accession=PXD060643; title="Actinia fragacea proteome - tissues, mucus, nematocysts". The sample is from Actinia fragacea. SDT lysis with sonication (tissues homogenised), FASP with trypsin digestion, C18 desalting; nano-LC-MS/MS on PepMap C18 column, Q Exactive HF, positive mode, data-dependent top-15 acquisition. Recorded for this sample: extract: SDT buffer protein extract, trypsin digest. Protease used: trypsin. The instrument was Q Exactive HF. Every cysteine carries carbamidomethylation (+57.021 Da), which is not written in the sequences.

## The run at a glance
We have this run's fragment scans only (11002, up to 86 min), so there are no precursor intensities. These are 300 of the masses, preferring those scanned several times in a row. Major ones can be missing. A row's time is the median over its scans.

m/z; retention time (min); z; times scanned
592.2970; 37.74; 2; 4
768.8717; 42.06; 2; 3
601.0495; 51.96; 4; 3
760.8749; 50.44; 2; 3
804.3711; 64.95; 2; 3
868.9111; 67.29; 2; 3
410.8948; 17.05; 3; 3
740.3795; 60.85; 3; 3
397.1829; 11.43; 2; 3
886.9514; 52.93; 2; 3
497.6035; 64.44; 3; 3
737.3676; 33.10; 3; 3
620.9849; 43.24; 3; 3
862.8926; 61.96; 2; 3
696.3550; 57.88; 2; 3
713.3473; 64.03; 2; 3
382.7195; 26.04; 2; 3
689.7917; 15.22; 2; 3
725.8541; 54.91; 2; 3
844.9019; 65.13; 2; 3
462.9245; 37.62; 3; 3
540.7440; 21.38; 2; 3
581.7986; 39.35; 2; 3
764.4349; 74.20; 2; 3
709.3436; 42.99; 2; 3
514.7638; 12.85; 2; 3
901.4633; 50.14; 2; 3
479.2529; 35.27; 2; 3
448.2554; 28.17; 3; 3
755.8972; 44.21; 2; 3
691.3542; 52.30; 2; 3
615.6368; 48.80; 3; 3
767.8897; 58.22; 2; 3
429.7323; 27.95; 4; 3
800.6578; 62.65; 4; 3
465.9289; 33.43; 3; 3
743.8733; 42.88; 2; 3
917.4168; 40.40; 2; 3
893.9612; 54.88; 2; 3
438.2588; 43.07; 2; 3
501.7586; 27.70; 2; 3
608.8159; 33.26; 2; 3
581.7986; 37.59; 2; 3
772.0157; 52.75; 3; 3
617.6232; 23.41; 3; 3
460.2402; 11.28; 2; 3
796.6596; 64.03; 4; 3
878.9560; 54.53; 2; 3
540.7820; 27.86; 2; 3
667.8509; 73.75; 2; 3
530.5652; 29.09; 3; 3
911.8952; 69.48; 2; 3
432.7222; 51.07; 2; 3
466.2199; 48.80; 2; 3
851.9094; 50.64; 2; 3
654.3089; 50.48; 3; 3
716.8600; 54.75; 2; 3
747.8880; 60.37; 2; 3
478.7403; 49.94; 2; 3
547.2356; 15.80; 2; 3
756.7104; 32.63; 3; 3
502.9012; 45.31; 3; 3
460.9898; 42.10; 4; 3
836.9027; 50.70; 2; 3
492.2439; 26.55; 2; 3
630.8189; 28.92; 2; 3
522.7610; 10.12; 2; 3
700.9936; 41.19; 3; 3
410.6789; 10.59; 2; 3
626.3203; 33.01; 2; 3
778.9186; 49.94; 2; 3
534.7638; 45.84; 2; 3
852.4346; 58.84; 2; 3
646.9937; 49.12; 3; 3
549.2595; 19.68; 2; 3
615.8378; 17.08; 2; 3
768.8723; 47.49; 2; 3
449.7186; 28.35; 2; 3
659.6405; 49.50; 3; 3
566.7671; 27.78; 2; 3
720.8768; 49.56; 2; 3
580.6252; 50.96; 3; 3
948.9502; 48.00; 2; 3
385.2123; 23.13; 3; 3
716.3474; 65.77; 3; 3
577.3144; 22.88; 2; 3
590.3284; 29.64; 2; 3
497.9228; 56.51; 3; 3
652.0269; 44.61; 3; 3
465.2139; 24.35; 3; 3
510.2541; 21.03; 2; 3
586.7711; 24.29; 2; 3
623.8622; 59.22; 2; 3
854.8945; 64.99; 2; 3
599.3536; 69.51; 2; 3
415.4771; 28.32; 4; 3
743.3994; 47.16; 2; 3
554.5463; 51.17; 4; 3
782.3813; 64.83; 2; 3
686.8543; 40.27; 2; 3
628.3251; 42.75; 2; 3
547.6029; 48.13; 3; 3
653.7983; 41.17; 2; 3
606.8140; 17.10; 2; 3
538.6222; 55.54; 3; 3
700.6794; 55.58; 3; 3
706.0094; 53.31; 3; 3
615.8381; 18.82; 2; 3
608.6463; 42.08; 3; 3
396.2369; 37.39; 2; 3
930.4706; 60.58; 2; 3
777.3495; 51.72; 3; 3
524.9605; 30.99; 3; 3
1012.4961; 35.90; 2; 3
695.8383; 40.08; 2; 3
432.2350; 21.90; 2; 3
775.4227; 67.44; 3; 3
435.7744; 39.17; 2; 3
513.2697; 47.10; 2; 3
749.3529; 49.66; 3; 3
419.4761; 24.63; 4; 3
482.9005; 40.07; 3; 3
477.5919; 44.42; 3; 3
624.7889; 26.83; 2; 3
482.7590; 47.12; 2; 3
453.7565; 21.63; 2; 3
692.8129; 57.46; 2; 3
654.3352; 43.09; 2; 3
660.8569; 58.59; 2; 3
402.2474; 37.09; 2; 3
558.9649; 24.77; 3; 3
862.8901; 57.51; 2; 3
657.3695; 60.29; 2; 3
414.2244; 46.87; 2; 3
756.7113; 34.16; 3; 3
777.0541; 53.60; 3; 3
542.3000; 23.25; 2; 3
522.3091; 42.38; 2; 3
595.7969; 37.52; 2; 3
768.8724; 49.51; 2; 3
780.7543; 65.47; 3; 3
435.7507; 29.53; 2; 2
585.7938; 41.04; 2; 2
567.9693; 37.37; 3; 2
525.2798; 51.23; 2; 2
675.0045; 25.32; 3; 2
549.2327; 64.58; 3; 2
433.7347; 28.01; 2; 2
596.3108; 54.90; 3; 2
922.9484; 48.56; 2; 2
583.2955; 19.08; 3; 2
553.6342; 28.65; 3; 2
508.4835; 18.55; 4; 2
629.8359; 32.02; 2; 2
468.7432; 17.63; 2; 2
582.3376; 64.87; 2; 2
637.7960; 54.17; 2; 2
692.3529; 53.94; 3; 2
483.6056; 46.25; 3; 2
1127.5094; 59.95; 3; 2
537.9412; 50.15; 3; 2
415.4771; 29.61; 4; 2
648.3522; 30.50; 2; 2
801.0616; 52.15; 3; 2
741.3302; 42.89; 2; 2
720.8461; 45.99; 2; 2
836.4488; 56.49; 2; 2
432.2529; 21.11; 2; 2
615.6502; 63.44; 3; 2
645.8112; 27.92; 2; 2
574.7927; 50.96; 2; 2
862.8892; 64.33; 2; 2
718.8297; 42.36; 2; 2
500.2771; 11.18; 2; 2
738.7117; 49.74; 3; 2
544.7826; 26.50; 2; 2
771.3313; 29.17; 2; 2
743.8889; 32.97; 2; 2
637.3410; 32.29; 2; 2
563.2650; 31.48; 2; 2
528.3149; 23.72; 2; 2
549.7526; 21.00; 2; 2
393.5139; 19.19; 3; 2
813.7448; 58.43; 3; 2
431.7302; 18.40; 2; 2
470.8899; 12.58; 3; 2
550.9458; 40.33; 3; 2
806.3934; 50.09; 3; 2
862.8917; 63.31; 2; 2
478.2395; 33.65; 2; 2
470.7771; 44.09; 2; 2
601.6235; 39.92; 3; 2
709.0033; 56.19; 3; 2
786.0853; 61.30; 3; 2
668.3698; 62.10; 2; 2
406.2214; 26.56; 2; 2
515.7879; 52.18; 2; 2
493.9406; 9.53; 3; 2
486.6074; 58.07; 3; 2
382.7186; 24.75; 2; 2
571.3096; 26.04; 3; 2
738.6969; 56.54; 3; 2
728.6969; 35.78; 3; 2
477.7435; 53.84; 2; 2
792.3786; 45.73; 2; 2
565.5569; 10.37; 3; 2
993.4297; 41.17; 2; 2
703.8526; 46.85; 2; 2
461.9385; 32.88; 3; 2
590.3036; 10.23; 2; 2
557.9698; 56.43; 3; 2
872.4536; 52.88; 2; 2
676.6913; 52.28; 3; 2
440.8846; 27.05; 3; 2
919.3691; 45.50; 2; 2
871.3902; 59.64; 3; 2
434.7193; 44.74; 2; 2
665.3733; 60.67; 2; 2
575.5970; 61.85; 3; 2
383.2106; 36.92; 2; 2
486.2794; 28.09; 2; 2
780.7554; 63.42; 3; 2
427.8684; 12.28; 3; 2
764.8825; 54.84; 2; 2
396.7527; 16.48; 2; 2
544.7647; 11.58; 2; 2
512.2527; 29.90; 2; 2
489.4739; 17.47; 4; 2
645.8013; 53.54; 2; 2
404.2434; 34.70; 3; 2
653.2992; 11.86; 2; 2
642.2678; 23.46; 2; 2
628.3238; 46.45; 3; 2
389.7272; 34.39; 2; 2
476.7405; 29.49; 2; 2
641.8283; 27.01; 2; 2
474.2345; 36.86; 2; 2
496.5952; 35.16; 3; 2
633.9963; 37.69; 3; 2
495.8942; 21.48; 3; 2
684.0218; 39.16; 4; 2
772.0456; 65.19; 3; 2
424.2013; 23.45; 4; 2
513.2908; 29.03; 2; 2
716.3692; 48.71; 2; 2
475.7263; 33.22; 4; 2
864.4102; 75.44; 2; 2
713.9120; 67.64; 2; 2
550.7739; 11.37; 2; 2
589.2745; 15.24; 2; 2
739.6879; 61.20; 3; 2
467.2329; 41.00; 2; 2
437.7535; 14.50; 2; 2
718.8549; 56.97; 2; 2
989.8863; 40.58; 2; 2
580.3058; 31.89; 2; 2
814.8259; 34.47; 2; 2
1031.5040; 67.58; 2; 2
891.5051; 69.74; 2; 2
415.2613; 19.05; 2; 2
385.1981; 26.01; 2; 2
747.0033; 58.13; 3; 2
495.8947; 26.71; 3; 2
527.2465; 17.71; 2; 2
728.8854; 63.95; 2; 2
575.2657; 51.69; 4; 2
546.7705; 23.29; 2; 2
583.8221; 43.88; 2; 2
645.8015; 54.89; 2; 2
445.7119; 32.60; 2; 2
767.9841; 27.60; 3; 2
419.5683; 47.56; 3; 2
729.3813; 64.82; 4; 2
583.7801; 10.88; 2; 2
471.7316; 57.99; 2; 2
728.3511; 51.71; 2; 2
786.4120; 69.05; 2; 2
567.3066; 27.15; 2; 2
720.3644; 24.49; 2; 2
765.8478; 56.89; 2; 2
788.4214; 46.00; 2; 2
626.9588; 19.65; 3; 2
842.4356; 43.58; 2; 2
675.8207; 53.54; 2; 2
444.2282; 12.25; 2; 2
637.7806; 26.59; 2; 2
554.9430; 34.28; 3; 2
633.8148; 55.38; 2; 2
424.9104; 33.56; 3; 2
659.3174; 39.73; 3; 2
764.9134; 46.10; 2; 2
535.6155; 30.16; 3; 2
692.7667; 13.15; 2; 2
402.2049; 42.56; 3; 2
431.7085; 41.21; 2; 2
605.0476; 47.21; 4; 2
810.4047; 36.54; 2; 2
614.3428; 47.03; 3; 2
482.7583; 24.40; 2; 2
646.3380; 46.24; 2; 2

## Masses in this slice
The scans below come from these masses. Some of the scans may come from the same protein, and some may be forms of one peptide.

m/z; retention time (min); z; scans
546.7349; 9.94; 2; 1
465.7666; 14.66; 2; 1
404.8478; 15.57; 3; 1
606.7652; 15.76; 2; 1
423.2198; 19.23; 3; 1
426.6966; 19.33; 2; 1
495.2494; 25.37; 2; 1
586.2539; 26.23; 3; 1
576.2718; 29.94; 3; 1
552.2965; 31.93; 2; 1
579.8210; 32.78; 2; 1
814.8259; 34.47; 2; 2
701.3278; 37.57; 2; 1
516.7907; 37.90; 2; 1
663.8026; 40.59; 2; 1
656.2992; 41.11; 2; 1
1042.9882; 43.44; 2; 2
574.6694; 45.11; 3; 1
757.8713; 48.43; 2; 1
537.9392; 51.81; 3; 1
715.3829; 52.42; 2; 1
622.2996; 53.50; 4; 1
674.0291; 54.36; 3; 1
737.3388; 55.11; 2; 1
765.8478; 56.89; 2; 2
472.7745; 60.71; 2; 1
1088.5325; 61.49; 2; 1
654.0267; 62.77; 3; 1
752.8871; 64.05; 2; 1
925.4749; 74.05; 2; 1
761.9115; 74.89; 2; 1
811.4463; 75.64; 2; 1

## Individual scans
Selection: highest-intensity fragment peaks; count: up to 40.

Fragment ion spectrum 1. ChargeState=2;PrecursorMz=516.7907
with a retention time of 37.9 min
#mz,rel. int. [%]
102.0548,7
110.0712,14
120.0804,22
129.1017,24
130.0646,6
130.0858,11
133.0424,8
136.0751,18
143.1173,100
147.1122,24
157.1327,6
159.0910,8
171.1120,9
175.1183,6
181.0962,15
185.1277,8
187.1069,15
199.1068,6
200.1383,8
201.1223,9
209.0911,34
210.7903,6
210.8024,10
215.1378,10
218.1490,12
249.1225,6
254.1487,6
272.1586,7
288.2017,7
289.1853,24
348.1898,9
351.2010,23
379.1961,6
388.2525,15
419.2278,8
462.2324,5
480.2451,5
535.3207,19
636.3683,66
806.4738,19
Match: EPGITFVAAK
Match probability: 99%
Also possible: nothing close
Matched peaks:
- GI-CO internal, 143.1173
- y6, 636.3683
- b2-H2O, 209.0911
- y1-H2O, 129.1017
- y1, 147.1122
- y3, 289.1853
- immonium F, 120.0804
- y8, 806.4738
- y5, 535.3207
- y4, 388.2525
- y2, 218.1490
- y1-NH3, 130.0858
- IT internal, 215.1378
- TFV internal, 348.1898
- GI internal, 171.1120
- y2-NH3, 201.1223
- y2-H2O, 200.1383
- GITF internal, 419.2278
- y3-NH3, 272.1586
- a1, 102.0548
- TF internal, 249.1225
- a2, 199.1068
- b4-H2O, 379.1961
- b5-H2O, 480.2451

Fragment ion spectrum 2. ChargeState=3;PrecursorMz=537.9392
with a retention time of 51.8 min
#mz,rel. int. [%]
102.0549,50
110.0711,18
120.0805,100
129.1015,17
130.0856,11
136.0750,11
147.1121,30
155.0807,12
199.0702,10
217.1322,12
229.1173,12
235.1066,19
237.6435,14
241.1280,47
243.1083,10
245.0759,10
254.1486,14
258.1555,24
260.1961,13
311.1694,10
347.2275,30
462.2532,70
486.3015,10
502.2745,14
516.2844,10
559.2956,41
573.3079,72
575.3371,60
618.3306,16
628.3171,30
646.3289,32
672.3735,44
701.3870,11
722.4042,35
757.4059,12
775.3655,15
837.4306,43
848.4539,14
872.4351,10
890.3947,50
Match: TRPFGSEDFIDSLK
Match probability: 99%
Also possible: nothing close
Matched peaks:
- immonium F, 120.0805
- y4, 462.2532
- y5, 575.3371
- immonium E, 102.0549
- b8, 890.3947
- b2-NH3, 241.1280
- y7, 837.4306
- b5, 559.2956
- y6, 722.4042
- b6, 646.3289
- y1, 147.1121
- b6-H2O, 628.3171
- y3, 347.2275
- b2, 258.1555
- y1-H2O, 129.1015
- a6, 618.3306
- b7, 775.3655
- b4, 502.2745
- y2, 260.1961
- ID internal, 229.1173
- y1-NH3, 130.0856
- ED internal, 245.0759

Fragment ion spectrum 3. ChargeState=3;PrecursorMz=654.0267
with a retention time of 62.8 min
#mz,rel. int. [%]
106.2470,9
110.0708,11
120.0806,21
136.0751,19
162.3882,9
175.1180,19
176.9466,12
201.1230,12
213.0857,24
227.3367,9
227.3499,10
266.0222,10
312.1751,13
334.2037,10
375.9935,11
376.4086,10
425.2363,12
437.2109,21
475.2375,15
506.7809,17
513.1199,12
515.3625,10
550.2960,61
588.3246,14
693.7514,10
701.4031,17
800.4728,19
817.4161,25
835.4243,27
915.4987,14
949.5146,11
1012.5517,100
Match: HGLELPSTLPDVLLYHR
Match probability: 99%
Also possible: nothing close
Matched peaks:
- y8, 1012.5517
- b5, 550.2960
- b8, 835.4243
- b8-H2O, 817.4161
- PD internal, 213.0857
- b4, 437.2109
- immonium Y, 136.0751
- y6, 800.4728
- y1, 175.1180
- y5, 701.4031
- y8 2+, 506.7809
- y3, 475.2375
- y4, 588.3246
- y7, 915.4987
- y2, 312.1751
- LPDV internal, 425.2363
- immonium H, 110.0708

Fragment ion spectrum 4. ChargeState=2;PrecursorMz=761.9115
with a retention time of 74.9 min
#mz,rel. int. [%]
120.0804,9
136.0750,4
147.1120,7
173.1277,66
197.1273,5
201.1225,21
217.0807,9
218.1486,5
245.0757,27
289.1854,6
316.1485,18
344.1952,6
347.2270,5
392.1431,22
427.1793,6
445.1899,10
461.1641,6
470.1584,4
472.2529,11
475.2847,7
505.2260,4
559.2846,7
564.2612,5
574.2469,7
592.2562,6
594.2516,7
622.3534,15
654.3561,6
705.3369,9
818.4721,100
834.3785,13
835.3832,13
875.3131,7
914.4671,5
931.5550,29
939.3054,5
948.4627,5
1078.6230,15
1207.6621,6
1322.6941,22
Match: SIDEFLPVFQSLK
Match probability: 99%
Also possible: nothing close
Matched peaks:
- y7, 818.4721
- a2, 173.1277
- y8, 931.5550
- DE internal, 245.0757
- DEF internal, 392.1431
- y11, 1322.6941
- b2, 201.1225
- b3, 316.1485
- y9, 1078.6230
- y5, 622.3534
- PVFQ internal, 472.2529
- b4, 445.1899
- b6, 705.3369
- DE-CO internal, 217.0807
- immonium F, 120.0804
- PVFQS internal, 559.2846
- y1, 147.1120
- b5-H2O, 574.2469
- y4, 475.2847
- b4-H2O, 427.1793
- b5, 592.2562
- y10, 1207.6621
- PVF internal, 344.1952
- y3, 347.2270
- a5, 564.2612
- PV internal, 197.1273
- IDEF internal, 505.2260

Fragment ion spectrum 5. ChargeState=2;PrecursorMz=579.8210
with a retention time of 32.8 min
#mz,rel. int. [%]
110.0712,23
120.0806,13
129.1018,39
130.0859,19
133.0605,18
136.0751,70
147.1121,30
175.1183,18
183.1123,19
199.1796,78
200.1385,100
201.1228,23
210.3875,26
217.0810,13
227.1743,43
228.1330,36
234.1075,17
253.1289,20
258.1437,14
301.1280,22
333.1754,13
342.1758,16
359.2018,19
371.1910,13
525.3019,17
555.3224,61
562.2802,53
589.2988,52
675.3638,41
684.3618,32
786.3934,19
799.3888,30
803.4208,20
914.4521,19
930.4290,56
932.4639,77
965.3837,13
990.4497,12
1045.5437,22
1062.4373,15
Match: ILEQLGTAADK
Match probability: 99%
Also possible: nothing close
Matched peaks:
- a2, 199.1796
- y9, 932.4639
- y6, 562.2802
- b2, 227.1743
- y7, 675.3638
- y1-H2O, 129.1018
- y1, 147.1121
- y10, 1045.5437
- y8, 803.4208
- y8-NH3, 786.3934
- y1-NH3, 130.0859
- y9-H2O, 914.4521
- y3, 333.1754
- LEQ internal, 371.1910

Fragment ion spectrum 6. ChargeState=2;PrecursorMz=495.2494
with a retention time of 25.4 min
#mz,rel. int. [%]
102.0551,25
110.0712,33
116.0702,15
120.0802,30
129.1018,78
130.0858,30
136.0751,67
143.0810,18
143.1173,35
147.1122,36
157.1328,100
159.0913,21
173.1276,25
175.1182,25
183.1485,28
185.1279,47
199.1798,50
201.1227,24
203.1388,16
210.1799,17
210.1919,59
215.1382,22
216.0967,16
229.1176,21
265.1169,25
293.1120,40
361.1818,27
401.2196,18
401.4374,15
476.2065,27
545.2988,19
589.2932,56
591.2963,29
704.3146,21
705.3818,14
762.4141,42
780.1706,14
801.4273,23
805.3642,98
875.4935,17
Match: AITDLDEGR
Match probability: 99%
Also possible: nothing close
Matched peaks:
- a2, 157.1328
- y7, 805.3642
- y5, 589.2932
- b2, 185.1279
- y4, 476.2065
- y3, 361.1818
- immonium E, 102.0551
- y1, 175.1182
- y6, 704.3146

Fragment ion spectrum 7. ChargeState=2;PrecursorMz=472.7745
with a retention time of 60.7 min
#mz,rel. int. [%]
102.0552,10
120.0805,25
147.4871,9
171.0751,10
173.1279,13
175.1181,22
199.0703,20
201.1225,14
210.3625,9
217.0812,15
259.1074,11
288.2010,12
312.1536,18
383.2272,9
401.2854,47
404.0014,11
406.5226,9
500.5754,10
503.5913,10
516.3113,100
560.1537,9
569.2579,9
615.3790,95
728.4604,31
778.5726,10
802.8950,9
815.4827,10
Match: ESIVDLLR
Match probability: 99%
Also possible: nothing close
Matched peaks:
- y4, 516.3113
- y5, 615.3790
- y3, 401.2854
- y6, 728.4604
- y1, 175.1181
- b2-H2O, 199.0703
- b3-H2O, 312.1536
- b2, 217.0812
- SI internal, 201.1225
- SI-CO internal, 173.1279
- y2, 288.2010
- a1, 102.0552

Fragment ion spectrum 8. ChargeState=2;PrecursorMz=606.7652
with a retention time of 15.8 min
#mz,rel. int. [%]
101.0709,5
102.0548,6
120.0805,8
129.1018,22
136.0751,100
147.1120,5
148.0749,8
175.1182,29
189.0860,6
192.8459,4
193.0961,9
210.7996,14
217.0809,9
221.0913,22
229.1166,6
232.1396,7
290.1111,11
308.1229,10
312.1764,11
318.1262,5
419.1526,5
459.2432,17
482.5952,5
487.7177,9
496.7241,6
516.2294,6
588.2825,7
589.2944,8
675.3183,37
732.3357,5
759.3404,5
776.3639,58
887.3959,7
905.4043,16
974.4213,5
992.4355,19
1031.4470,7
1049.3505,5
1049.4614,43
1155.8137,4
Match: YGSETSEFHR
Match probability: 99%
Also possible: nothing close
Matched peaks:
- immonium Y, 136.0751
- y6, 776.3639
- y9, 1049.4614
- y5, 675.3183
- y1, 175.1182
- b2, 221.0913
- y8, 992.4355
- y3, 459.2432
- y7, 905.4043
- b3-H2O, 290.1111
- y2, 312.1764
- b3, 308.1229
- SE internal, 217.0809
- a2, 193.0961
- y8-H2O 2+, 487.7177
- immonium F, 120.0805
- y9-H2O, 1031.4470
- y7-H2O, 887.3959
- y4, 588.2825
- TS internal, 189.0860
- immonium E, 102.0548
- y9-H2O 2+, 516.2294
- y8 2+, 496.7241
- SET internal, 318.1262
- b4-H2O, 419.1526
- y8-H2O, 974.4213
- y6-NH3, 759.3404

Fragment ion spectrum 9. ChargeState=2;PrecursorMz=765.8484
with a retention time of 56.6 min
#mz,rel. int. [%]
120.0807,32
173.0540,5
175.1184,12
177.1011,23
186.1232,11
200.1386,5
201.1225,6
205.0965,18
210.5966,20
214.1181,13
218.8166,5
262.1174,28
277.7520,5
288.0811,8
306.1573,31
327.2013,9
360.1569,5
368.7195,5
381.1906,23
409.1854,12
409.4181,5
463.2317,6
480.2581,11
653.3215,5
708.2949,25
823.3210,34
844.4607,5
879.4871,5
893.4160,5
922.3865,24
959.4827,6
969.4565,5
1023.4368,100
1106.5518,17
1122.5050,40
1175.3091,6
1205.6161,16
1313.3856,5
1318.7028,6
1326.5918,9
Match: GFGFVTVDSAEDMR
Match probability: 99%
Also possible: nothing close
Matched peaks:
- y9, 1023.4368
- y10, 1122.5050
- y7, 823.3210
- immonium F, 120.0807
- y2, 306.1573
- b3, 262.1174
- y6, 708.2949
- y8, 922.3865
- a4, 381.1906
- a2, 177.1011
- b2, 205.0965
- b4, 409.1854
- y1, 175.1184
- y12, 1326.5918
- VT internal, 201.1225
Looks chimeric with: NVIVFDQNGIGISR, charge 2, m/z 766.41; its peaks: b2 214.1181, b3 327.2013, y8 844.4607, y9 959.4827, y10 1106.5518, y11 1205.6161, y12 1318.7028

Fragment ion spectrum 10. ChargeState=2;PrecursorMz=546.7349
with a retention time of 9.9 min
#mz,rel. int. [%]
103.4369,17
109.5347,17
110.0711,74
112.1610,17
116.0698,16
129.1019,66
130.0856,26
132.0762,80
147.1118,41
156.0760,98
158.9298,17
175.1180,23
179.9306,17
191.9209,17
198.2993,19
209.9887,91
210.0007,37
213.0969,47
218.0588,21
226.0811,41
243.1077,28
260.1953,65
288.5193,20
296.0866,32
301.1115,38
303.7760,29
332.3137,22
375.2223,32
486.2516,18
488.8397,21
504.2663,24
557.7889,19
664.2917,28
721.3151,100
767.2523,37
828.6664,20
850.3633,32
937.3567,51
Match: NQEGCEDLK
Match probability: 99%
Also possible: nothing close
Matched peaks:
- y6, 721.3151
- y1-H2O, 129.1019
- y2, 260.1953
- b2-NH3, 226.0811
- y1, 147.1118
- y7, 850.3633
- y3, 375.2223
- y5, 664.2917
- b2, 243.1077
- y1-NH3, 130.0856
- y4, 504.2663
- y4-H2O, 486.2516

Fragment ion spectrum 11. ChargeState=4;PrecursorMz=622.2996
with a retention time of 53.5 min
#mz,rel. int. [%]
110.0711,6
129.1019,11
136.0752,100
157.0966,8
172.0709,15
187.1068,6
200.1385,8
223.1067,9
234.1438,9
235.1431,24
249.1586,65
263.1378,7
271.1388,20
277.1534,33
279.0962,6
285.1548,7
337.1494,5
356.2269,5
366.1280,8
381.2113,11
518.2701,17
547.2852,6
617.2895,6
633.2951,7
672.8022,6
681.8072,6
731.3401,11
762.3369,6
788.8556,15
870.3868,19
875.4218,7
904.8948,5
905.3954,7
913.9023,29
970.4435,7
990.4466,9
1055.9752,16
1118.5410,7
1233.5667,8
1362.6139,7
Match: IYVGNLSYDVEDKDLEDHFSK
Match probability: 99%
Also possible: nothing close
Matched peaks:
- immonium Y, 136.0752
- a2, 249.1586
- b2, 277.1534
- y15 2+, 913.9023
- YV-CO internal, 235.1431
- VGN internal, 271.1388
- y14 2+, 870.3868
- y4, 518.2701
- y18 2+, 1055.9752
- GN internal, 172.0709
- y13 2+, 788.8556
- y1-H2O, 129.1019
- y3, 381.2113
- y12 2+, 731.3401
- y2, 234.1438
- y8, 990.4466
- SYD internal, 366.1280
- VG internal, 157.0966
- y10, 1233.5667
- y5, 633.2951
- y16 2+, 970.4435
- y11, 1362.6139
- y9, 1118.5410
- y7, 875.4218
- y15-NH3 2+, 905.3954
- GNL internal, 285.1548
- YV internal, 263.1378
- immonium H, 110.0711
- y11 2+, 681.8072
- b5, 547.2852
- y10 2+, 617.2895
- y11-H2O 2+, 672.8022
- y6, 762.3369
- YD internal, 279.0962
- y15-H2O 2+, 904.8948

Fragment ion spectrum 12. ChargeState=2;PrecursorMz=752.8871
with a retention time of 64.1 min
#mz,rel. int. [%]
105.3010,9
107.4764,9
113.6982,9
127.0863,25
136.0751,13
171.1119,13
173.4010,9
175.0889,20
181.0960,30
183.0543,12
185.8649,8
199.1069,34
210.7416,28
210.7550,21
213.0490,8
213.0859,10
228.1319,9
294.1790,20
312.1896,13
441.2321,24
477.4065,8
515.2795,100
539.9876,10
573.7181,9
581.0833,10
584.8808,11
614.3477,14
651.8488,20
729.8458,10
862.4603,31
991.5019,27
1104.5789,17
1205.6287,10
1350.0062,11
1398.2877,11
Match: not identified

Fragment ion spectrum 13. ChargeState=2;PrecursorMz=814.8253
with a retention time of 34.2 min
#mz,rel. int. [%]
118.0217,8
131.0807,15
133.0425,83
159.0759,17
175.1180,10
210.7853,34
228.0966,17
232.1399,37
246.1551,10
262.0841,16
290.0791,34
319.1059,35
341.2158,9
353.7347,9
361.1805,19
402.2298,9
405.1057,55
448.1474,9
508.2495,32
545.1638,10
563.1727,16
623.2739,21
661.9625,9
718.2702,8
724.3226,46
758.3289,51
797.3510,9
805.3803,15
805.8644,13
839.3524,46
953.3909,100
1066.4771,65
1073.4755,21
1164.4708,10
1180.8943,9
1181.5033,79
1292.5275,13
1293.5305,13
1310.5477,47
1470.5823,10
Match: SACEDLNDTDFEGR
Match probability: 99%
Also possible: nothing close
Matched peaks:
- y8, 953.3909
- immonium C(cam), 133.0425
- y10, 1181.5033
- y9, 1066.4771
- CED internal, 405.1057
- y11, 1310.5477
- y6, 724.3226
- y7, 839.3524
- y2, 232.1399
- b3, 319.1059
- CE internal, 290.0791
- y4, 508.2495
- y5, 623.2739
- y3, 361.1805
- b2, 159.0759
- b5, 563.1727
- CE-CO internal, 262.0841
- a2, 131.0807
- y11-NH3, 1293.5305
- y11-H2O, 1292.5275
- y12, 1470.5823
- y1, 175.1180
- y10-NH3, 1164.4708
- b5-H2O, 545.1638
- b4, 448.1474

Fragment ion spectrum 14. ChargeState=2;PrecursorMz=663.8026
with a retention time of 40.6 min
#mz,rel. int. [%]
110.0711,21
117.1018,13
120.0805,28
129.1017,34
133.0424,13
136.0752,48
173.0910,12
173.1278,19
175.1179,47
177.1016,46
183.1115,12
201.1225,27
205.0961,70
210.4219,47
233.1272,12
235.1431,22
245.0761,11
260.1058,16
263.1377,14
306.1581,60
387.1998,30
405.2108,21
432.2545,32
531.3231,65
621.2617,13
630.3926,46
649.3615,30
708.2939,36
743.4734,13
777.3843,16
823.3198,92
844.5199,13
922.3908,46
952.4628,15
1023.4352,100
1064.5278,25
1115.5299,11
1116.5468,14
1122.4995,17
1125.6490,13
Relative to scan 9, this peptide measures about 204.09 Da lighter. The peaks in common include scan 9's b2, y1, y2, y6, y7, y8, y9 and y10.
Match: GFVTVDSAEDMR
Match probability: 99%
Also possible: nothing close
Matched peaks:
- y9, 1023.4352
- y7, 823.3198
- b2, 205.0961
- y2, 306.1581
- y1, 175.1179
- a2, 177.1016
- y8, 922.3908
- y6, 708.2939
- b4-H2O, 387.1998
- immonium F, 120.0805
- VT internal, 201.1225
- b4, 405.2108
- VT-CO internal, 173.1278
- y10, 1122.4995
- y5, 621.2617
- VT-H2O internal, 183.1115
- ED internal, 245.0761

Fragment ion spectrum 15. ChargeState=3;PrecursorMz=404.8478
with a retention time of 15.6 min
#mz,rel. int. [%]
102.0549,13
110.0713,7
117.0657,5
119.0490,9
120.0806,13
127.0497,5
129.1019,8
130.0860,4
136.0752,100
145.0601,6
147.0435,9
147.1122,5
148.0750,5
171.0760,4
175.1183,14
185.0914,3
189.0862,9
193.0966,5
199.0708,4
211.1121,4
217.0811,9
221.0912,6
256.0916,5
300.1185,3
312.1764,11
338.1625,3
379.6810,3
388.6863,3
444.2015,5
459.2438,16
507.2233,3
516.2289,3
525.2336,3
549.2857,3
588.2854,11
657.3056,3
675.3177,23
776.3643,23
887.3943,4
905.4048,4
Same neutral mass as scan 8, at another charge and at about the same time. Shared peaks include that scan's b2, y1, y2, y3, y4, y5, y6 and y7.
Match: YGSETSEFHR
Match probability: 99%
Also possible: nothing close
Matched peaks:
- immonium Y, 136.0752
- y6, 776.3643
- y5, 675.3177
- y3, 459.2438
- y1, 175.1183
- immonium E, 102.0549
- immonium F, 120.0806
- y4, 588.2854
- y2, 312.1764
- TS internal, 189.0862
- SE internal, 217.0811
- immonium H, 110.0713
- b2, 221.0912
- GS internal, 145.0601
- y7-H2O 2+, 444.2015
- GS-CO internal, 117.0657
- GS-H2O internal, 127.0497
- a2, 193.0966
- SE-H2O internal, 199.0708
- y7, 905.4048
- TS-H2O internal, 171.0760
- y7-H2O, 887.3943
- y9 2+, 525.2336
- y6-H2O 2+, 379.6810
- y5 2+, 338.1625
- y6 2+, 388.6863
- y9-H2O 2+, 516.2289
- y5-H2O, 657.3056

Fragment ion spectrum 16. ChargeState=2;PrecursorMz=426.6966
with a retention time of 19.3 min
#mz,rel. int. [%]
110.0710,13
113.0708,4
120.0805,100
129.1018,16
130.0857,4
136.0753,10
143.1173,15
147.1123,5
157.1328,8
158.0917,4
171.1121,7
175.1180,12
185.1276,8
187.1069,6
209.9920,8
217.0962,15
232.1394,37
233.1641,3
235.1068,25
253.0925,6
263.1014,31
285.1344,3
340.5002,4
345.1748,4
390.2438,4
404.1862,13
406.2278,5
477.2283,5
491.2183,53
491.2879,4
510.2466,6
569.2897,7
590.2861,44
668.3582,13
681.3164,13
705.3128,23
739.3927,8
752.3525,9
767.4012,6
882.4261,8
Match: FDVSGDGR
Match probability: 99%
Also possible: nothing close
Matched peaks:
- immonium F, 120.0805
- y5, 491.2183
- y6, 590.2861
- y2, 232.1394
- b2, 263.1014
- a2, 235.1068
- y7, 705.3128
- y4, 404.1862
- y1, 175.1180
- VS internal, 187.1069
- y1-NH3, 158.0917

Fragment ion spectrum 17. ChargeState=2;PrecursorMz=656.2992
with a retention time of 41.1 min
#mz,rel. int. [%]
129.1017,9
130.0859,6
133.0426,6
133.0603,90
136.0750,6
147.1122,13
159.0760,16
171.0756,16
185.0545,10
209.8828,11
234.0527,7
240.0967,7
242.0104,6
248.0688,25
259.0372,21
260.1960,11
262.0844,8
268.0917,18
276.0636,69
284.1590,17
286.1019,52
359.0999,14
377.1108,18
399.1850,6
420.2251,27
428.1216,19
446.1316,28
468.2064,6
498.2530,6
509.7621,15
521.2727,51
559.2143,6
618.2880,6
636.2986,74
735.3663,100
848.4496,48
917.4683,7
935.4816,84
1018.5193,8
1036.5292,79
Match: DCTSLVDTCLK
Match probability: 99%
Also possible: nothing close
Matched peaks:
- y6, 735.3663
- y8, 935.4816
- y9, 1036.5292
- y5, 636.2986
- b2, 276.0636
- y4, 521.2727
- y7, 848.4496
- b4-H2O, 446.1316
- y3, 420.2251
- a2, 248.0688
- b3, 377.1108
- y9-H2O 2+, 509.7621
- b3-H2O, 359.0999
- y1, 147.1122
- y2, 260.1960
- y1-H2O, 129.1017
- CT internal, 262.0844
- y9-H2O, 1018.5193
- y8-H2O, 917.4683
- y5-H2O, 618.2880
- b5-H2O, 559.2143
- immonium C(cam), 133.0426
- y1-NH3, 130.0859

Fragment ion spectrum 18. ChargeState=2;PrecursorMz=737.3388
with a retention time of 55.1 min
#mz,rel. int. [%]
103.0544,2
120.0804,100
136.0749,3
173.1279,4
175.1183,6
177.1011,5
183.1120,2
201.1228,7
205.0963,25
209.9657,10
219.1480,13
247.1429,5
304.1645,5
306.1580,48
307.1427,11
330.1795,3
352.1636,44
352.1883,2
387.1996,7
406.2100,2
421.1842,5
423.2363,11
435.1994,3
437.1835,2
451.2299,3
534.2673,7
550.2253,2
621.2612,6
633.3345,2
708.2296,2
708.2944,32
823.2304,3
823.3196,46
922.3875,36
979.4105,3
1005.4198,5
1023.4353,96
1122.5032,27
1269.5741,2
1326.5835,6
Relative to scan 9, this peptide measures about 57.02 Da lighter. Shared peaks include that scan's y1, y2, y6, y7, y8, y9, y10 and y12. Moved by the same mass: that scan's b3 to 205.0963 (b2 here), b4 to 352.1636 (b3 here).
Match: FGFVTVDSAEDMR
Match probability: 99%
Also possible: nothing close
Matched peaks:
- immonium F, 120.0804
- y9, 1023.4353
- y2, 306.1580
- y7, 823.3196
- b3, 352.1636
- y8, 922.3875
- y6, 708.2944
- y10, 1122.5032
- b2, 205.0963
- FV-CO internal, 219.1480
- a4, 423.2363
- b5-H2O, 534.2673
- VT internal, 201.1228
- y1, 175.1183
- y12, 1326.5835
- y5, 621.2612
- a2, 177.1011
- y9-H2O, 1005.4198
- GFV internal, 304.1645
- FV internal, 247.1429
- y3, 421.1842
- VT-CO internal, 173.1279
- b4, 451.2299
- VT-H2O internal, 183.1120
- y4, 550.2253
- y11, 1269.5741
- b6-H2O, 633.3345

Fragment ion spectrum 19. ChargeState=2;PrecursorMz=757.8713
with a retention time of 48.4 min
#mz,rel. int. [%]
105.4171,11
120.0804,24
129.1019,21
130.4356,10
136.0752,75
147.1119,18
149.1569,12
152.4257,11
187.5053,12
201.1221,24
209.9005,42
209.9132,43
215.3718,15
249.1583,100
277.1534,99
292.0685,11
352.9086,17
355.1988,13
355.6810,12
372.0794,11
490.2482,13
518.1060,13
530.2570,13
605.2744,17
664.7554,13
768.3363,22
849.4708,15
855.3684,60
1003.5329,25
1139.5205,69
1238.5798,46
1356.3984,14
Match: IYVGNLSYDVEDK
Match probability: 99%
Also possible: nothing close
Matched peaks:
- a2, 249.1583
- b2, 277.1534
- immonium Y, 136.0752
- y10, 1139.5205
- y7, 855.3684
- y11, 1238.5798
- LS internal, 201.1221
- y6, 768.3363
- y1-H2O, 129.1019
- y1, 147.1119
- y5, 605.2744
- y4, 490.2482
- b5-NH3, 530.2570

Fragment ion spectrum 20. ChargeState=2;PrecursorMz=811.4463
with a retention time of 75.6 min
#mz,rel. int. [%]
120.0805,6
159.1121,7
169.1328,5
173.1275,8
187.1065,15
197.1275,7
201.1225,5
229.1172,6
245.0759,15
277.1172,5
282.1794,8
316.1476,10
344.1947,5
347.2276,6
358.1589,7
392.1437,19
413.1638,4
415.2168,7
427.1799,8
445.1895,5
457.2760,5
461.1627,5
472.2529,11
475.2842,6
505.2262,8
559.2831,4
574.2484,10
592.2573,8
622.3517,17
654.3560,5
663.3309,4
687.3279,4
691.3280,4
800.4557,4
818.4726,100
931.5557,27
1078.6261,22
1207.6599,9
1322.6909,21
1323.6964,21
Against scan 4, the neutral mass is about 99.07 Da heavier. The peaks in common include that scan's y3, y4, y5, y7, y8, y9, y10 and y11. Shifted by that mass: that scan's b3 to 415.2168 (b4 here), b5 to 691.3280 (b6 here).
Match: VSIDEFLPVFQSLK
Match probability: 99%
Also possible: nothing close
Matched peaks:
- y7, 818.4726
- y8, 931.5557
- y9, 1078.6261
- y11 13C, 1323.6964
- y11, 1322.6909
- DEF internal, 392.1437
- y5, 622.3517
- b2, 187.1065
- DE internal, 245.0759
- PVFQ internal, 472.2529
- SID internal, 316.1476
- y10, 1207.6599
- b3-H2O, 282.1794
- IDEF internal, 505.2262
- SI-CO internal, 173.1275
- b4, 415.2168
- IDE internal, 358.1589
- PV internal, 197.1275
- a2, 159.1121
- y4, 475.2842
- immonium F, 120.0805
- y3, 347.2276
- ID internal, 229.1172
- PVF internal, 344.1947
- SI internal, 201.1225
- SIDE internal, 445.1895
- PV-CO internal, 169.1328
- EF internal, 277.1172
- y4-H2O, 457.2760
- PVFQS internal, 559.2831
- a6, 663.3309
- y7-H2O, 800.4557
- b6, 691.3280

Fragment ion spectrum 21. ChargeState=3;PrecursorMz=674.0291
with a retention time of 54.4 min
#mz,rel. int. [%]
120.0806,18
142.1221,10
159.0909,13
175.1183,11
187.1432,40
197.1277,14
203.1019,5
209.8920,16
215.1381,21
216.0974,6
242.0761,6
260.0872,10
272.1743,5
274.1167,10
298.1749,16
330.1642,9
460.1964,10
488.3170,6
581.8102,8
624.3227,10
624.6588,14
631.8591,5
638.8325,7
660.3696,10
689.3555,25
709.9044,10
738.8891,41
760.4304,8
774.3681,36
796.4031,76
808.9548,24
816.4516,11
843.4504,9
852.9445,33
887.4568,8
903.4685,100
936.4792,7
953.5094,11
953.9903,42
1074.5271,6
Match: ITTLDVTNYRPEEISLR
Match probability: 99%
Also possible: nothing close
Matched peaks:
- y15 2+, 903.4685
- y13 2+, 796.4031
- y16 2+, 953.9903
- y12 2+, 738.8891
- a2, 187.1432
- y14 2+, 852.9445
- y11 2+, 689.3555
- b2, 215.1381
- b3-H2O, 298.1749
- b2-H2O, 197.1277
- y1, 175.1183
- y7, 843.4504
- TLD internal, 330.1642
- y9 2+, 581.8102
- y10 2+, 638.8325
- y4, 488.3170
- TN internal, 216.0974
- TT internal, 203.1019

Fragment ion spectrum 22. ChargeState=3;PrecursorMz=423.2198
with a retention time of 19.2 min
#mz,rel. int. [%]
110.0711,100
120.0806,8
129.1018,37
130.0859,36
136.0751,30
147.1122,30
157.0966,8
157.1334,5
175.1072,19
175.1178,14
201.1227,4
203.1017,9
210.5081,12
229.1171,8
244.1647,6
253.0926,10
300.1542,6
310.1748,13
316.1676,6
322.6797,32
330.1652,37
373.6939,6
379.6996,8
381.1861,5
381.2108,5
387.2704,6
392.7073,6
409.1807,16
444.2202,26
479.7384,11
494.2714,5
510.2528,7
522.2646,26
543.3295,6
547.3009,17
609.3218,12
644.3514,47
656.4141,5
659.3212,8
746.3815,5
Match: HDGVLHVEAYK
Match probability: 99%
Also possible: nothing close
Matched peaks:
- immonium H, 110.0711
- b6 2+, 330.1652
- y1-H2O, 129.1018
- y1-NH3, 130.0859
- y1, 147.1122
- immonium Y, 136.0751
- b8 2+, 444.2202
- b5, 522.2646
- b4, 409.1807
- y2, 310.1748
- y5, 609.3218
- b9 2+, 479.7384
- b2, 253.0926
- b6, 659.3212
- b7 2+, 379.6996
- GV internal, 157.0966
- VE internal, 229.1171
- y4, 510.2528
- y6 2+, 373.6939
- VEA internal, 300.1542
- a4, 381.1861
- a5, 494.2714
- y3, 381.2108
- y6, 746.3815
- VE-CO internal, 201.1227

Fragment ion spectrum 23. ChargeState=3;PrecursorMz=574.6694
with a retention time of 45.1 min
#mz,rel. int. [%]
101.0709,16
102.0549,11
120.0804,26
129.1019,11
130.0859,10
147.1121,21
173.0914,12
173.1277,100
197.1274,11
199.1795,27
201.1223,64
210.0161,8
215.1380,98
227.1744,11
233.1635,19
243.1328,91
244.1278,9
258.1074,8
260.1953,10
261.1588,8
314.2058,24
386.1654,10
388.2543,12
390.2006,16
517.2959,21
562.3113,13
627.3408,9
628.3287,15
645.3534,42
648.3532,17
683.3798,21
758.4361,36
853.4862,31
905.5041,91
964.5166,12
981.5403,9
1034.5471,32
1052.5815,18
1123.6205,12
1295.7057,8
Match: TVLITAAAQGIGHASAIK
Match probability: 99%
Also possible: nothing close
Matched peaks:
- a2, 173.1277
- b2, 201.1223
- y9, 853.4862
- b3, 314.2058
- y1, 147.1121
- y7, 683.3798
- y11, 1052.5815
- y14 2+, 648.3532
- immonium Q, 101.0709
- y12 2+, 562.3113
- y10-NH3, 964.5166
- y12, 1123.6205
- y1-H2O, 129.1019
- y2, 260.1953
- y1-NH3, 130.0859
- y10, 981.5403
- TAA internal, 244.1278
- y14, 1295.7057
Looks chimeric with: IEFIQEQLK, charge 2, m/z 574.32; its peaks: b2 243.1328, y3 388.2543, b3 390.2006, y4 517.2959, y5 645.3534, y6 758.4361, y7 905.5041, y8 1034.5471

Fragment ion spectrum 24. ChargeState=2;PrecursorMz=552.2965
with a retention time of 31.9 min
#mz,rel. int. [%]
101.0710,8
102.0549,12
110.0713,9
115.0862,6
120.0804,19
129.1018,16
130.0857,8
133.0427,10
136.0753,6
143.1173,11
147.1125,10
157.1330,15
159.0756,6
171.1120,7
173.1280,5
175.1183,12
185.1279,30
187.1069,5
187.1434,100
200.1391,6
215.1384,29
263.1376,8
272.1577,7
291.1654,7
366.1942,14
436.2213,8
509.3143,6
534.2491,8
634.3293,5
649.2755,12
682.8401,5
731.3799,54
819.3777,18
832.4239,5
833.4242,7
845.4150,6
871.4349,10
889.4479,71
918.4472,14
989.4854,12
Match: TIGTPSFQPR
Match probability: 95%
Also possible: nothing close
Matched peaks:
- a2, 187.1434
- y8, 889.4479
- y6, 731.3799
- b2, 215.1384
- immonium F, 120.0804
- y6 2+, 366.1942
- y1, 175.1183
- IG-CO internal, 143.1173
- y8-H2O, 871.4349
- immonium Q, 101.0710
- y8-H2O 2+, 436.2213
- b3, 272.1577
- IG internal, 171.1120
- GT internal, 159.0756
- y5, 634.3293
- b8, 832.4239

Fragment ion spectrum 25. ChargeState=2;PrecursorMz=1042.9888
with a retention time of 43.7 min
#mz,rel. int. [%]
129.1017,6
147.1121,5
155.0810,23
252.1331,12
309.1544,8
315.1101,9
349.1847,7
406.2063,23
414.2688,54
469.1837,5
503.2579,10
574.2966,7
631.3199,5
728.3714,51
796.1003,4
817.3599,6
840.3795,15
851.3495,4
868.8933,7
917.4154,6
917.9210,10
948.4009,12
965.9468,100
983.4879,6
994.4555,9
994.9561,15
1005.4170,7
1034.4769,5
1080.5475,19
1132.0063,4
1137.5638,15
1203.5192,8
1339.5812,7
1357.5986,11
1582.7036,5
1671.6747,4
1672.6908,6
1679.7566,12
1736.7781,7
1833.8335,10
Match: no peptide assigned

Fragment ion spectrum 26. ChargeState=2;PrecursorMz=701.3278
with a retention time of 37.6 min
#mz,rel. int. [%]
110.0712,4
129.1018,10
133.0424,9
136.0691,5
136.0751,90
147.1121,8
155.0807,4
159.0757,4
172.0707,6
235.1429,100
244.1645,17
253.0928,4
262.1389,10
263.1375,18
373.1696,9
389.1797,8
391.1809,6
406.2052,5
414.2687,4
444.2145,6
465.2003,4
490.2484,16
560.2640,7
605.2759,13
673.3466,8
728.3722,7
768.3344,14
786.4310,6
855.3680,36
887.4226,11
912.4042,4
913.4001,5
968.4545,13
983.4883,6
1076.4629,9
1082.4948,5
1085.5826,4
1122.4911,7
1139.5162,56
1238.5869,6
Compared with scan 19, this peptide measures about 113.09 Da lighter. The peaks in common include that scan's y1, y4, y5, y6, y7, y10 and y11.
Match: YVGNLSYDVEDK
Match probability: 99%
Also possible: nothing close
Matched peaks:
- a2, 235.1429
- immonium Y, 136.0751
- y10, 1139.5162
- y7, 855.3680
- b2, 263.1375
- y4, 490.2484
- y6, 768.3344
- y5, 605.2759
- y8, 968.4545
- y2, 262.1389
- y1-H2O, 129.1018
- y3-H2O, 373.1696
- y1, 147.1121
- y3, 391.1809
- GN internal, 172.0707
- y11, 1238.5869
- y9, 1082.4948
- b8, 912.4042

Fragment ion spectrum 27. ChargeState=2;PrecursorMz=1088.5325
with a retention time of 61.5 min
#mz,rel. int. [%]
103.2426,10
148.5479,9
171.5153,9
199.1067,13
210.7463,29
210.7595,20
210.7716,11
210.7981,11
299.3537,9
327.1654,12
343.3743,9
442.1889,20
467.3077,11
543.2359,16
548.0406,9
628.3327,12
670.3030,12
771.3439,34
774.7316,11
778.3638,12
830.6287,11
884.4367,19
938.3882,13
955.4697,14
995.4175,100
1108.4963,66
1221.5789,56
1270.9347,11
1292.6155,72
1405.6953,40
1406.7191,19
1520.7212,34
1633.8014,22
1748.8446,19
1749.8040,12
Match: TPTQDLDIALLGCSSQDVSR
Match probability: 99%
Also possible: nothing close
Matched peaks:
- y9, 995.4175
- y12, 1292.6155
- y10, 1108.4963
- y11, 1221.5789
- y13, 1405.6953
- y14, 1520.7212
- b7, 771.3439
- y15, 1633.8014
- PTQD internal, 442.1889
- y16, 1748.8446
- b8, 884.4367
- b5, 543.2359
- b9, 955.4697
- y8, 938.3882
- b2, 199.1067
- PTQ internal, 327.1654
- y7, 778.3638
- PTQDLD internal, 670.3030

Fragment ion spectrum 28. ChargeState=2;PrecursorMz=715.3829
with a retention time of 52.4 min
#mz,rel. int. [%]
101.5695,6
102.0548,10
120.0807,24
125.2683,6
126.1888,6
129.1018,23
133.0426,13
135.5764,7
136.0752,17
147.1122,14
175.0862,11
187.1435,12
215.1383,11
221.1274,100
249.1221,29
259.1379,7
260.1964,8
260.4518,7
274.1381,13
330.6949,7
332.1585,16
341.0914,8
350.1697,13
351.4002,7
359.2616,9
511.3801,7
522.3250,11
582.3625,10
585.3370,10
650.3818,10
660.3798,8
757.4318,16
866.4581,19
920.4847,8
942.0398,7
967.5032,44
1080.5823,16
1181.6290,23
Match: TFTLTSEQYVLK
Match probability: 99%
Also possible: nothing close
Matched peaks:
- a2, 221.1274
- y8, 967.5032
- b2, 249.1221
- immonium F, 120.0807
- y1-H2O, 129.1018
- y10, 1181.6290
- y7, 866.4581
- immonium Y, 136.0752
- b3-H2O, 332.1585
- y9, 1080.5823
- y1, 147.1122
- b3, 350.1697
- TL-CO internal, 187.1435
- y4, 522.3250
- TL internal, 215.1383
- y5, 650.3818
- immonium E, 102.0548
- y3, 359.2616
- y2, 260.1964

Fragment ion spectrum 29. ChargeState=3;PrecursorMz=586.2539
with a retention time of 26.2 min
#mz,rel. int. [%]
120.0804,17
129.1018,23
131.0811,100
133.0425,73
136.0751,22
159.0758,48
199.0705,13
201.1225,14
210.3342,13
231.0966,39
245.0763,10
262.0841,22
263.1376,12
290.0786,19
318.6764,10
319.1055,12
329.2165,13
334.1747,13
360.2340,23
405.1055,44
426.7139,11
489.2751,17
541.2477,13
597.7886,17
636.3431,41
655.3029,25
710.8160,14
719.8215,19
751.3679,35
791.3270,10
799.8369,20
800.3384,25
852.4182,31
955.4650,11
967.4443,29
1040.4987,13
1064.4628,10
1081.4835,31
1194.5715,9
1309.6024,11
Compared with scan 13, this peptide measures about 128.10 Da heavier. Recurring here: scan 13's b2 and b3. Shifted by that mass: that scan's y2 to 360.2340 (y3 here), y3 to 489.2751 (y4 here), y4 to 636.3431 (y5 here), y5 to 751.3679 (y6 here), y6 to 852.4182 (y7 here).
Match: SACEDLNDTDFEGRK
Match probability: 99%
Also possible: nothing close
Matched peaks:
- a2, 131.0811
- immonium C(cam), 133.0425
- b2, 159.0758
- CED internal, 405.1055
- y5, 636.3431
- y6, 751.3679
- y7, 852.4182
- y9, 1081.4835
- y8, 967.4443
- y11 2+, 655.3029
- y13 2+ 13C, 800.3384
- y3, 360.2340
- y1-H2O, 129.1018
- CE-CO internal, 262.0841
- y13 2+, 799.8369
- CE internal, 290.0786
- y12 2+, 719.8215
- y4, 489.2751
- y10 2+, 597.7886
- immonium F, 120.0804
- y12-H2O 2+, 710.8160
- y9 2+, 541.2477
- b3, 319.1055
- y11, 1309.6024
- y7 2+, 426.7139
- ED internal, 245.0763
- y9-NH3, 1064.4628
- y5 2+, 318.6764
- y13-NH3 2+, 791.3270
- y10, 1194.5715

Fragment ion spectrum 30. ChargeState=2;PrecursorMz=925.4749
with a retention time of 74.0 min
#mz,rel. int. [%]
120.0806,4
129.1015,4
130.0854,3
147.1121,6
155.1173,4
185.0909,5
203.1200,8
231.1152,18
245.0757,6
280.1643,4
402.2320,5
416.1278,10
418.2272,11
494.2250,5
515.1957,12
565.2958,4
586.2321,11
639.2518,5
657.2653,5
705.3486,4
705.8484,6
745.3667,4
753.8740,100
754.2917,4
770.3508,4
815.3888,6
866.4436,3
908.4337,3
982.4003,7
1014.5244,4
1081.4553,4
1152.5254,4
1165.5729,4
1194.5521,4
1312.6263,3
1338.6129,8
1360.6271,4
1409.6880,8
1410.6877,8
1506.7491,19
Match: VMIPPFGTVTDVVSMEK
Match probability: 99%
Also possible: nothing close
Matched peaks:
- y14 2+, 753.8740
- y14, 1506.7491
- b2, 231.1152
- a2, 203.1200
- y13 13C, 1410.6877
- y13, 1409.6880
- y1, 147.1121
- y13 2+ 13C, 705.8484
- y4, 494.2250
- y11, 1165.5729
- immonium F, 120.0806
- y14-NH3 2+, 745.3667
- y1-H2O, 129.1015
- y13 2+, 705.3486
- y1-NH3, 130.0854
- y12, 1312.6263
- y8, 908.4337

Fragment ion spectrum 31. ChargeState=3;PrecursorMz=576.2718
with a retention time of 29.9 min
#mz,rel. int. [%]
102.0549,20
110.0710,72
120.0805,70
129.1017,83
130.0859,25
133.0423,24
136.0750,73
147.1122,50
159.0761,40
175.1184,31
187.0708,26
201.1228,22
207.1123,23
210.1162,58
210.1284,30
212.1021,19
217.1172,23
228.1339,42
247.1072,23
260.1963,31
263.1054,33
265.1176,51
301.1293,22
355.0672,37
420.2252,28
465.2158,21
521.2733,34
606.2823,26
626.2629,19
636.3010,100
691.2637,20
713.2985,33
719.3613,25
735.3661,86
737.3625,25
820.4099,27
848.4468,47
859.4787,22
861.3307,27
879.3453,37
Relative to scan 17, the neutral mass is about 415.21 Da heavier. Recurring here: that scan's y1, y2, y3, y4, y5, y6 and y7. Shifted by that mass: scan 17's b2 to 691.2637 (b6 here).
Match: TGEKDCTSLVDTCLK
Match probability: 99%
Also possible: nothing close
Matched peaks:
- y5, 636.3010
- y6, 735.3661
- y1-H2O, 129.1017
- y1, 147.1122
- y7, 848.4468
- b2, 159.0761
- b8, 879.3453
- y4, 521.2733
- y2, 260.1963
- y3, 420.2252
- b8-H2O, 861.3307
- y1-NH3, 130.0859
- immonium C(cam), 133.0423
- immonium E, 102.0549
- b6, 691.2637

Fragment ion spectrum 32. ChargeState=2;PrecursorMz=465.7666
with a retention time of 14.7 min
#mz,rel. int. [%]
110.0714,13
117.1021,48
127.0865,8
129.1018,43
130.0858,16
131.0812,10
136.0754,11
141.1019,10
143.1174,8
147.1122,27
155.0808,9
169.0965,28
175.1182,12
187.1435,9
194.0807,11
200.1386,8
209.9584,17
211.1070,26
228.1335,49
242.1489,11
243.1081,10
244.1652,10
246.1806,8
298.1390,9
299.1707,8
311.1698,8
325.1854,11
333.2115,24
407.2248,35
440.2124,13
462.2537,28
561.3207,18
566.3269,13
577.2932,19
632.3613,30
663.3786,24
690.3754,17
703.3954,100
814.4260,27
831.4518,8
Match: VQAAVESVK
Match probability: 99%
Also possible: nothing close
Matched peaks:
- y7, 703.3954
- b2, 228.1335
- y1-H2O, 129.1018
- y8-H2O 2+, 407.2248
- y6, 632.3613
- y4, 462.2537
- y1, 147.1122
- y8-NH3, 814.4260
- b2-NH3, 211.1070
- y3, 333.2115
- y5, 561.3207
- y1-NH3, 130.0858
- AAV internal, 242.1489
- y8, 831.4518
- a2, 200.1386
- y2, 246.1806
- b3, 299.1707

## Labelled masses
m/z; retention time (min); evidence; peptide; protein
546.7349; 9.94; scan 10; NQEGCEDLK; Ribosome-binding protein 1-like (A0A6P8IH09)
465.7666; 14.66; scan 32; VQAAVESVK; Ribosome-binding protein 1-like (A0A6P8IH09)
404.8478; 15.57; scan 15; YGSETSEFHR; Heat shock protein homolog (A0A6P8ISI5)
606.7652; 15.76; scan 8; YGSETSEFHR; Heat shock protein homolog (A0A6P8ISI5)
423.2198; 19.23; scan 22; HDGVLHVEAYK; Heat shock protein homolog (A0A6P8ISI5)
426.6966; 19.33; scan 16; FDVSGDGR; receptor protein-tyrosine kinase (A0A6P8H4Q2)
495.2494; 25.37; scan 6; AITDLDEGR; Sorbitol dehydrogenase (A0A6P8HKA1)
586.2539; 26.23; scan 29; SACEDLNDTDFEGRK; Glycine-rich RNA-binding protein-like isoform X1 (A0A6P8I4P7)
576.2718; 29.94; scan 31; TGEKDCTSLVDTCLK; CD59 glycoprotein-like (A0A6P8HMV9)
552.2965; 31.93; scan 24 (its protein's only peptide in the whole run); TIGTPSFQPR; Neural cell adhesion molecule 2-like isoform X1 (A0A6P8IN98) (rests on one peptide)
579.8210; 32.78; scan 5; ILEQLGTAADK; Sorbitol dehydrogenase (A0A6P8HKA1)
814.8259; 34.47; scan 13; SACEDLNDTDFEGR; Glycine-rich RNA-binding protein-like isoform X1 (A0A6P8I4P7)
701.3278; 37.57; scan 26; YVGNLSYDVEDK; Glycine-rich RNA-binding protein-like isoform X1 (A0A6P8I4P7)
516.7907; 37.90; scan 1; EPGITFVAAK; Lysosomal aspartic protease-like (A0A6P8H8V3)
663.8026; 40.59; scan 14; GFVTVDSAEDMR; Glycine-rich RNA-binding protein-like isoform X1 (A0A6P8I4P7)
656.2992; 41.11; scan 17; DCTSLVDTCLK; CD59 glycoprotein-like (A0A6P8HMV9)
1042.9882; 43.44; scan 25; unlabelled; -
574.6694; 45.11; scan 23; TVLITAAAQGIGHASAIK; Dehydrogenase/reductase SDR family member 6 (A0A6P8HG57)
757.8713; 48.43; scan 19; IYVGNLSYDVEDK; Glycine-rich RNA-binding protein-like isoform X1 (A0A6P8I4P7)
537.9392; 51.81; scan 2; TRPFGSEDFIDSLK; Myosin-2 essential light chain-like (A0A6P8HLU3)
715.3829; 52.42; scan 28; TFTLTSEQYVLK; Lysosomal aspartic protease-like (A0A6P8H8V3)
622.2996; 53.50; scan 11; IYVGNLSYDVEDKDLEDHFSK; Glycine-rich RNA-binding protein-like isoform X1 (A0A6P8I4P7)
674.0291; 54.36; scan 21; ITTLDVTNYRPEEISLR; Heat shock protein homolog (A0A6P8ISI5)
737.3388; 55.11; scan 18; FGFVTVDSAEDMR; Glycine-rich RNA-binding protein-like isoform X1 (A0A6P8I4P7)
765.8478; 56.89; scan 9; GFGFVTVDSAEDMR; Glycine-rich RNA-binding protein-like isoform X1 (A0A6P8I4P7)
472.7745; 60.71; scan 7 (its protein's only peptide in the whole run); ESIVDLLR; Transcriptional repressor p66 alpha-like (A0A6P8IPS8) (rests on one peptide)
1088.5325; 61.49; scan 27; TPTQDLDIALLGCSSQDVSR; Heat shock protein homolog (A0A6P8ISI5)
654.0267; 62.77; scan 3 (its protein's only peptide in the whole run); HGLELPSTLPDVLLYHR; RalBP1-associated Eps domain-containing protein 1-like isoform X1 (A0A6P8ISF7) (rests on one peptide)
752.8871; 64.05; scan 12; unlabelled; -
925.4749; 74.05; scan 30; VMIPPFGTVTDVVSMEK; LOW QUALITY PROTEIN: transforming growth factor-beta-induced protein ig-h3-like (A0A6P8JA81)
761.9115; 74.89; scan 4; SIDEFLPVFQSLK; Myosin-2 essential light chain-like (A0A6P8HLU3)
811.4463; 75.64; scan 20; VSIDEFLPVFQSLK; Myosin-2 essential light chain-like (A0A6P8HLU3)

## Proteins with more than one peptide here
- Scans 1 and 28: 2 peptides of Lysosomal aspartic protease-like (LOC116286470, A0A6P8H8V3, Actinia tenebrosa). These scans cover residues 166-175 and 326-337 of its 390 residues.
- Scans 2, 4 and 20: 3 peptides of Myosin-2 essential light chain-like (LOC116290646, A0A6P8HLU3, Actinia tenebrosa). These scans cover residues 64-77 and 80-93 of its 150 residues.
- Scans 5 and 6: 2 peptides of Sorbitol dehydrogenase (LOC116290256, A0A6P8HKA1, Actinia tenebrosa). These scans cover residues 198-206 and 233-243 of its 351 residues.
- Scans 8, 15, 21, 22 and 27: 4 peptides of Heat shock protein homolog (LOC116303828, A0A6P8ISI5, Actinia tenebrosa). These scans cover residues 8-24, 42-51 and 70-100 of its 196 residues.
- Scans 9, 11, 13, 14, 18, 19, 26 and 29: 8 peptides of Glycine-rich RNA-binding protein-like isoform X1 (LOC116299049, A0A6P8I4P7, Actinia tenebrosa). These scans cover residues 8-28 and 47-75 of its 188 residues.
- Scans 10 and 32: 2 peptides of Ribosome-binding protein 1-like (LOC116301044, A0A6P8IH09, Actinia tenebrosa). These scans cover residues 728-736 and 978-986 of its 1109 residues.
- Scans 17 and 31: 2 peptides of CD59 glycoprotein-like (LOC116291007, A0A6P8HMV9, Actinia tenebrosa). These scans cover residues 35-49 of its 115 residues.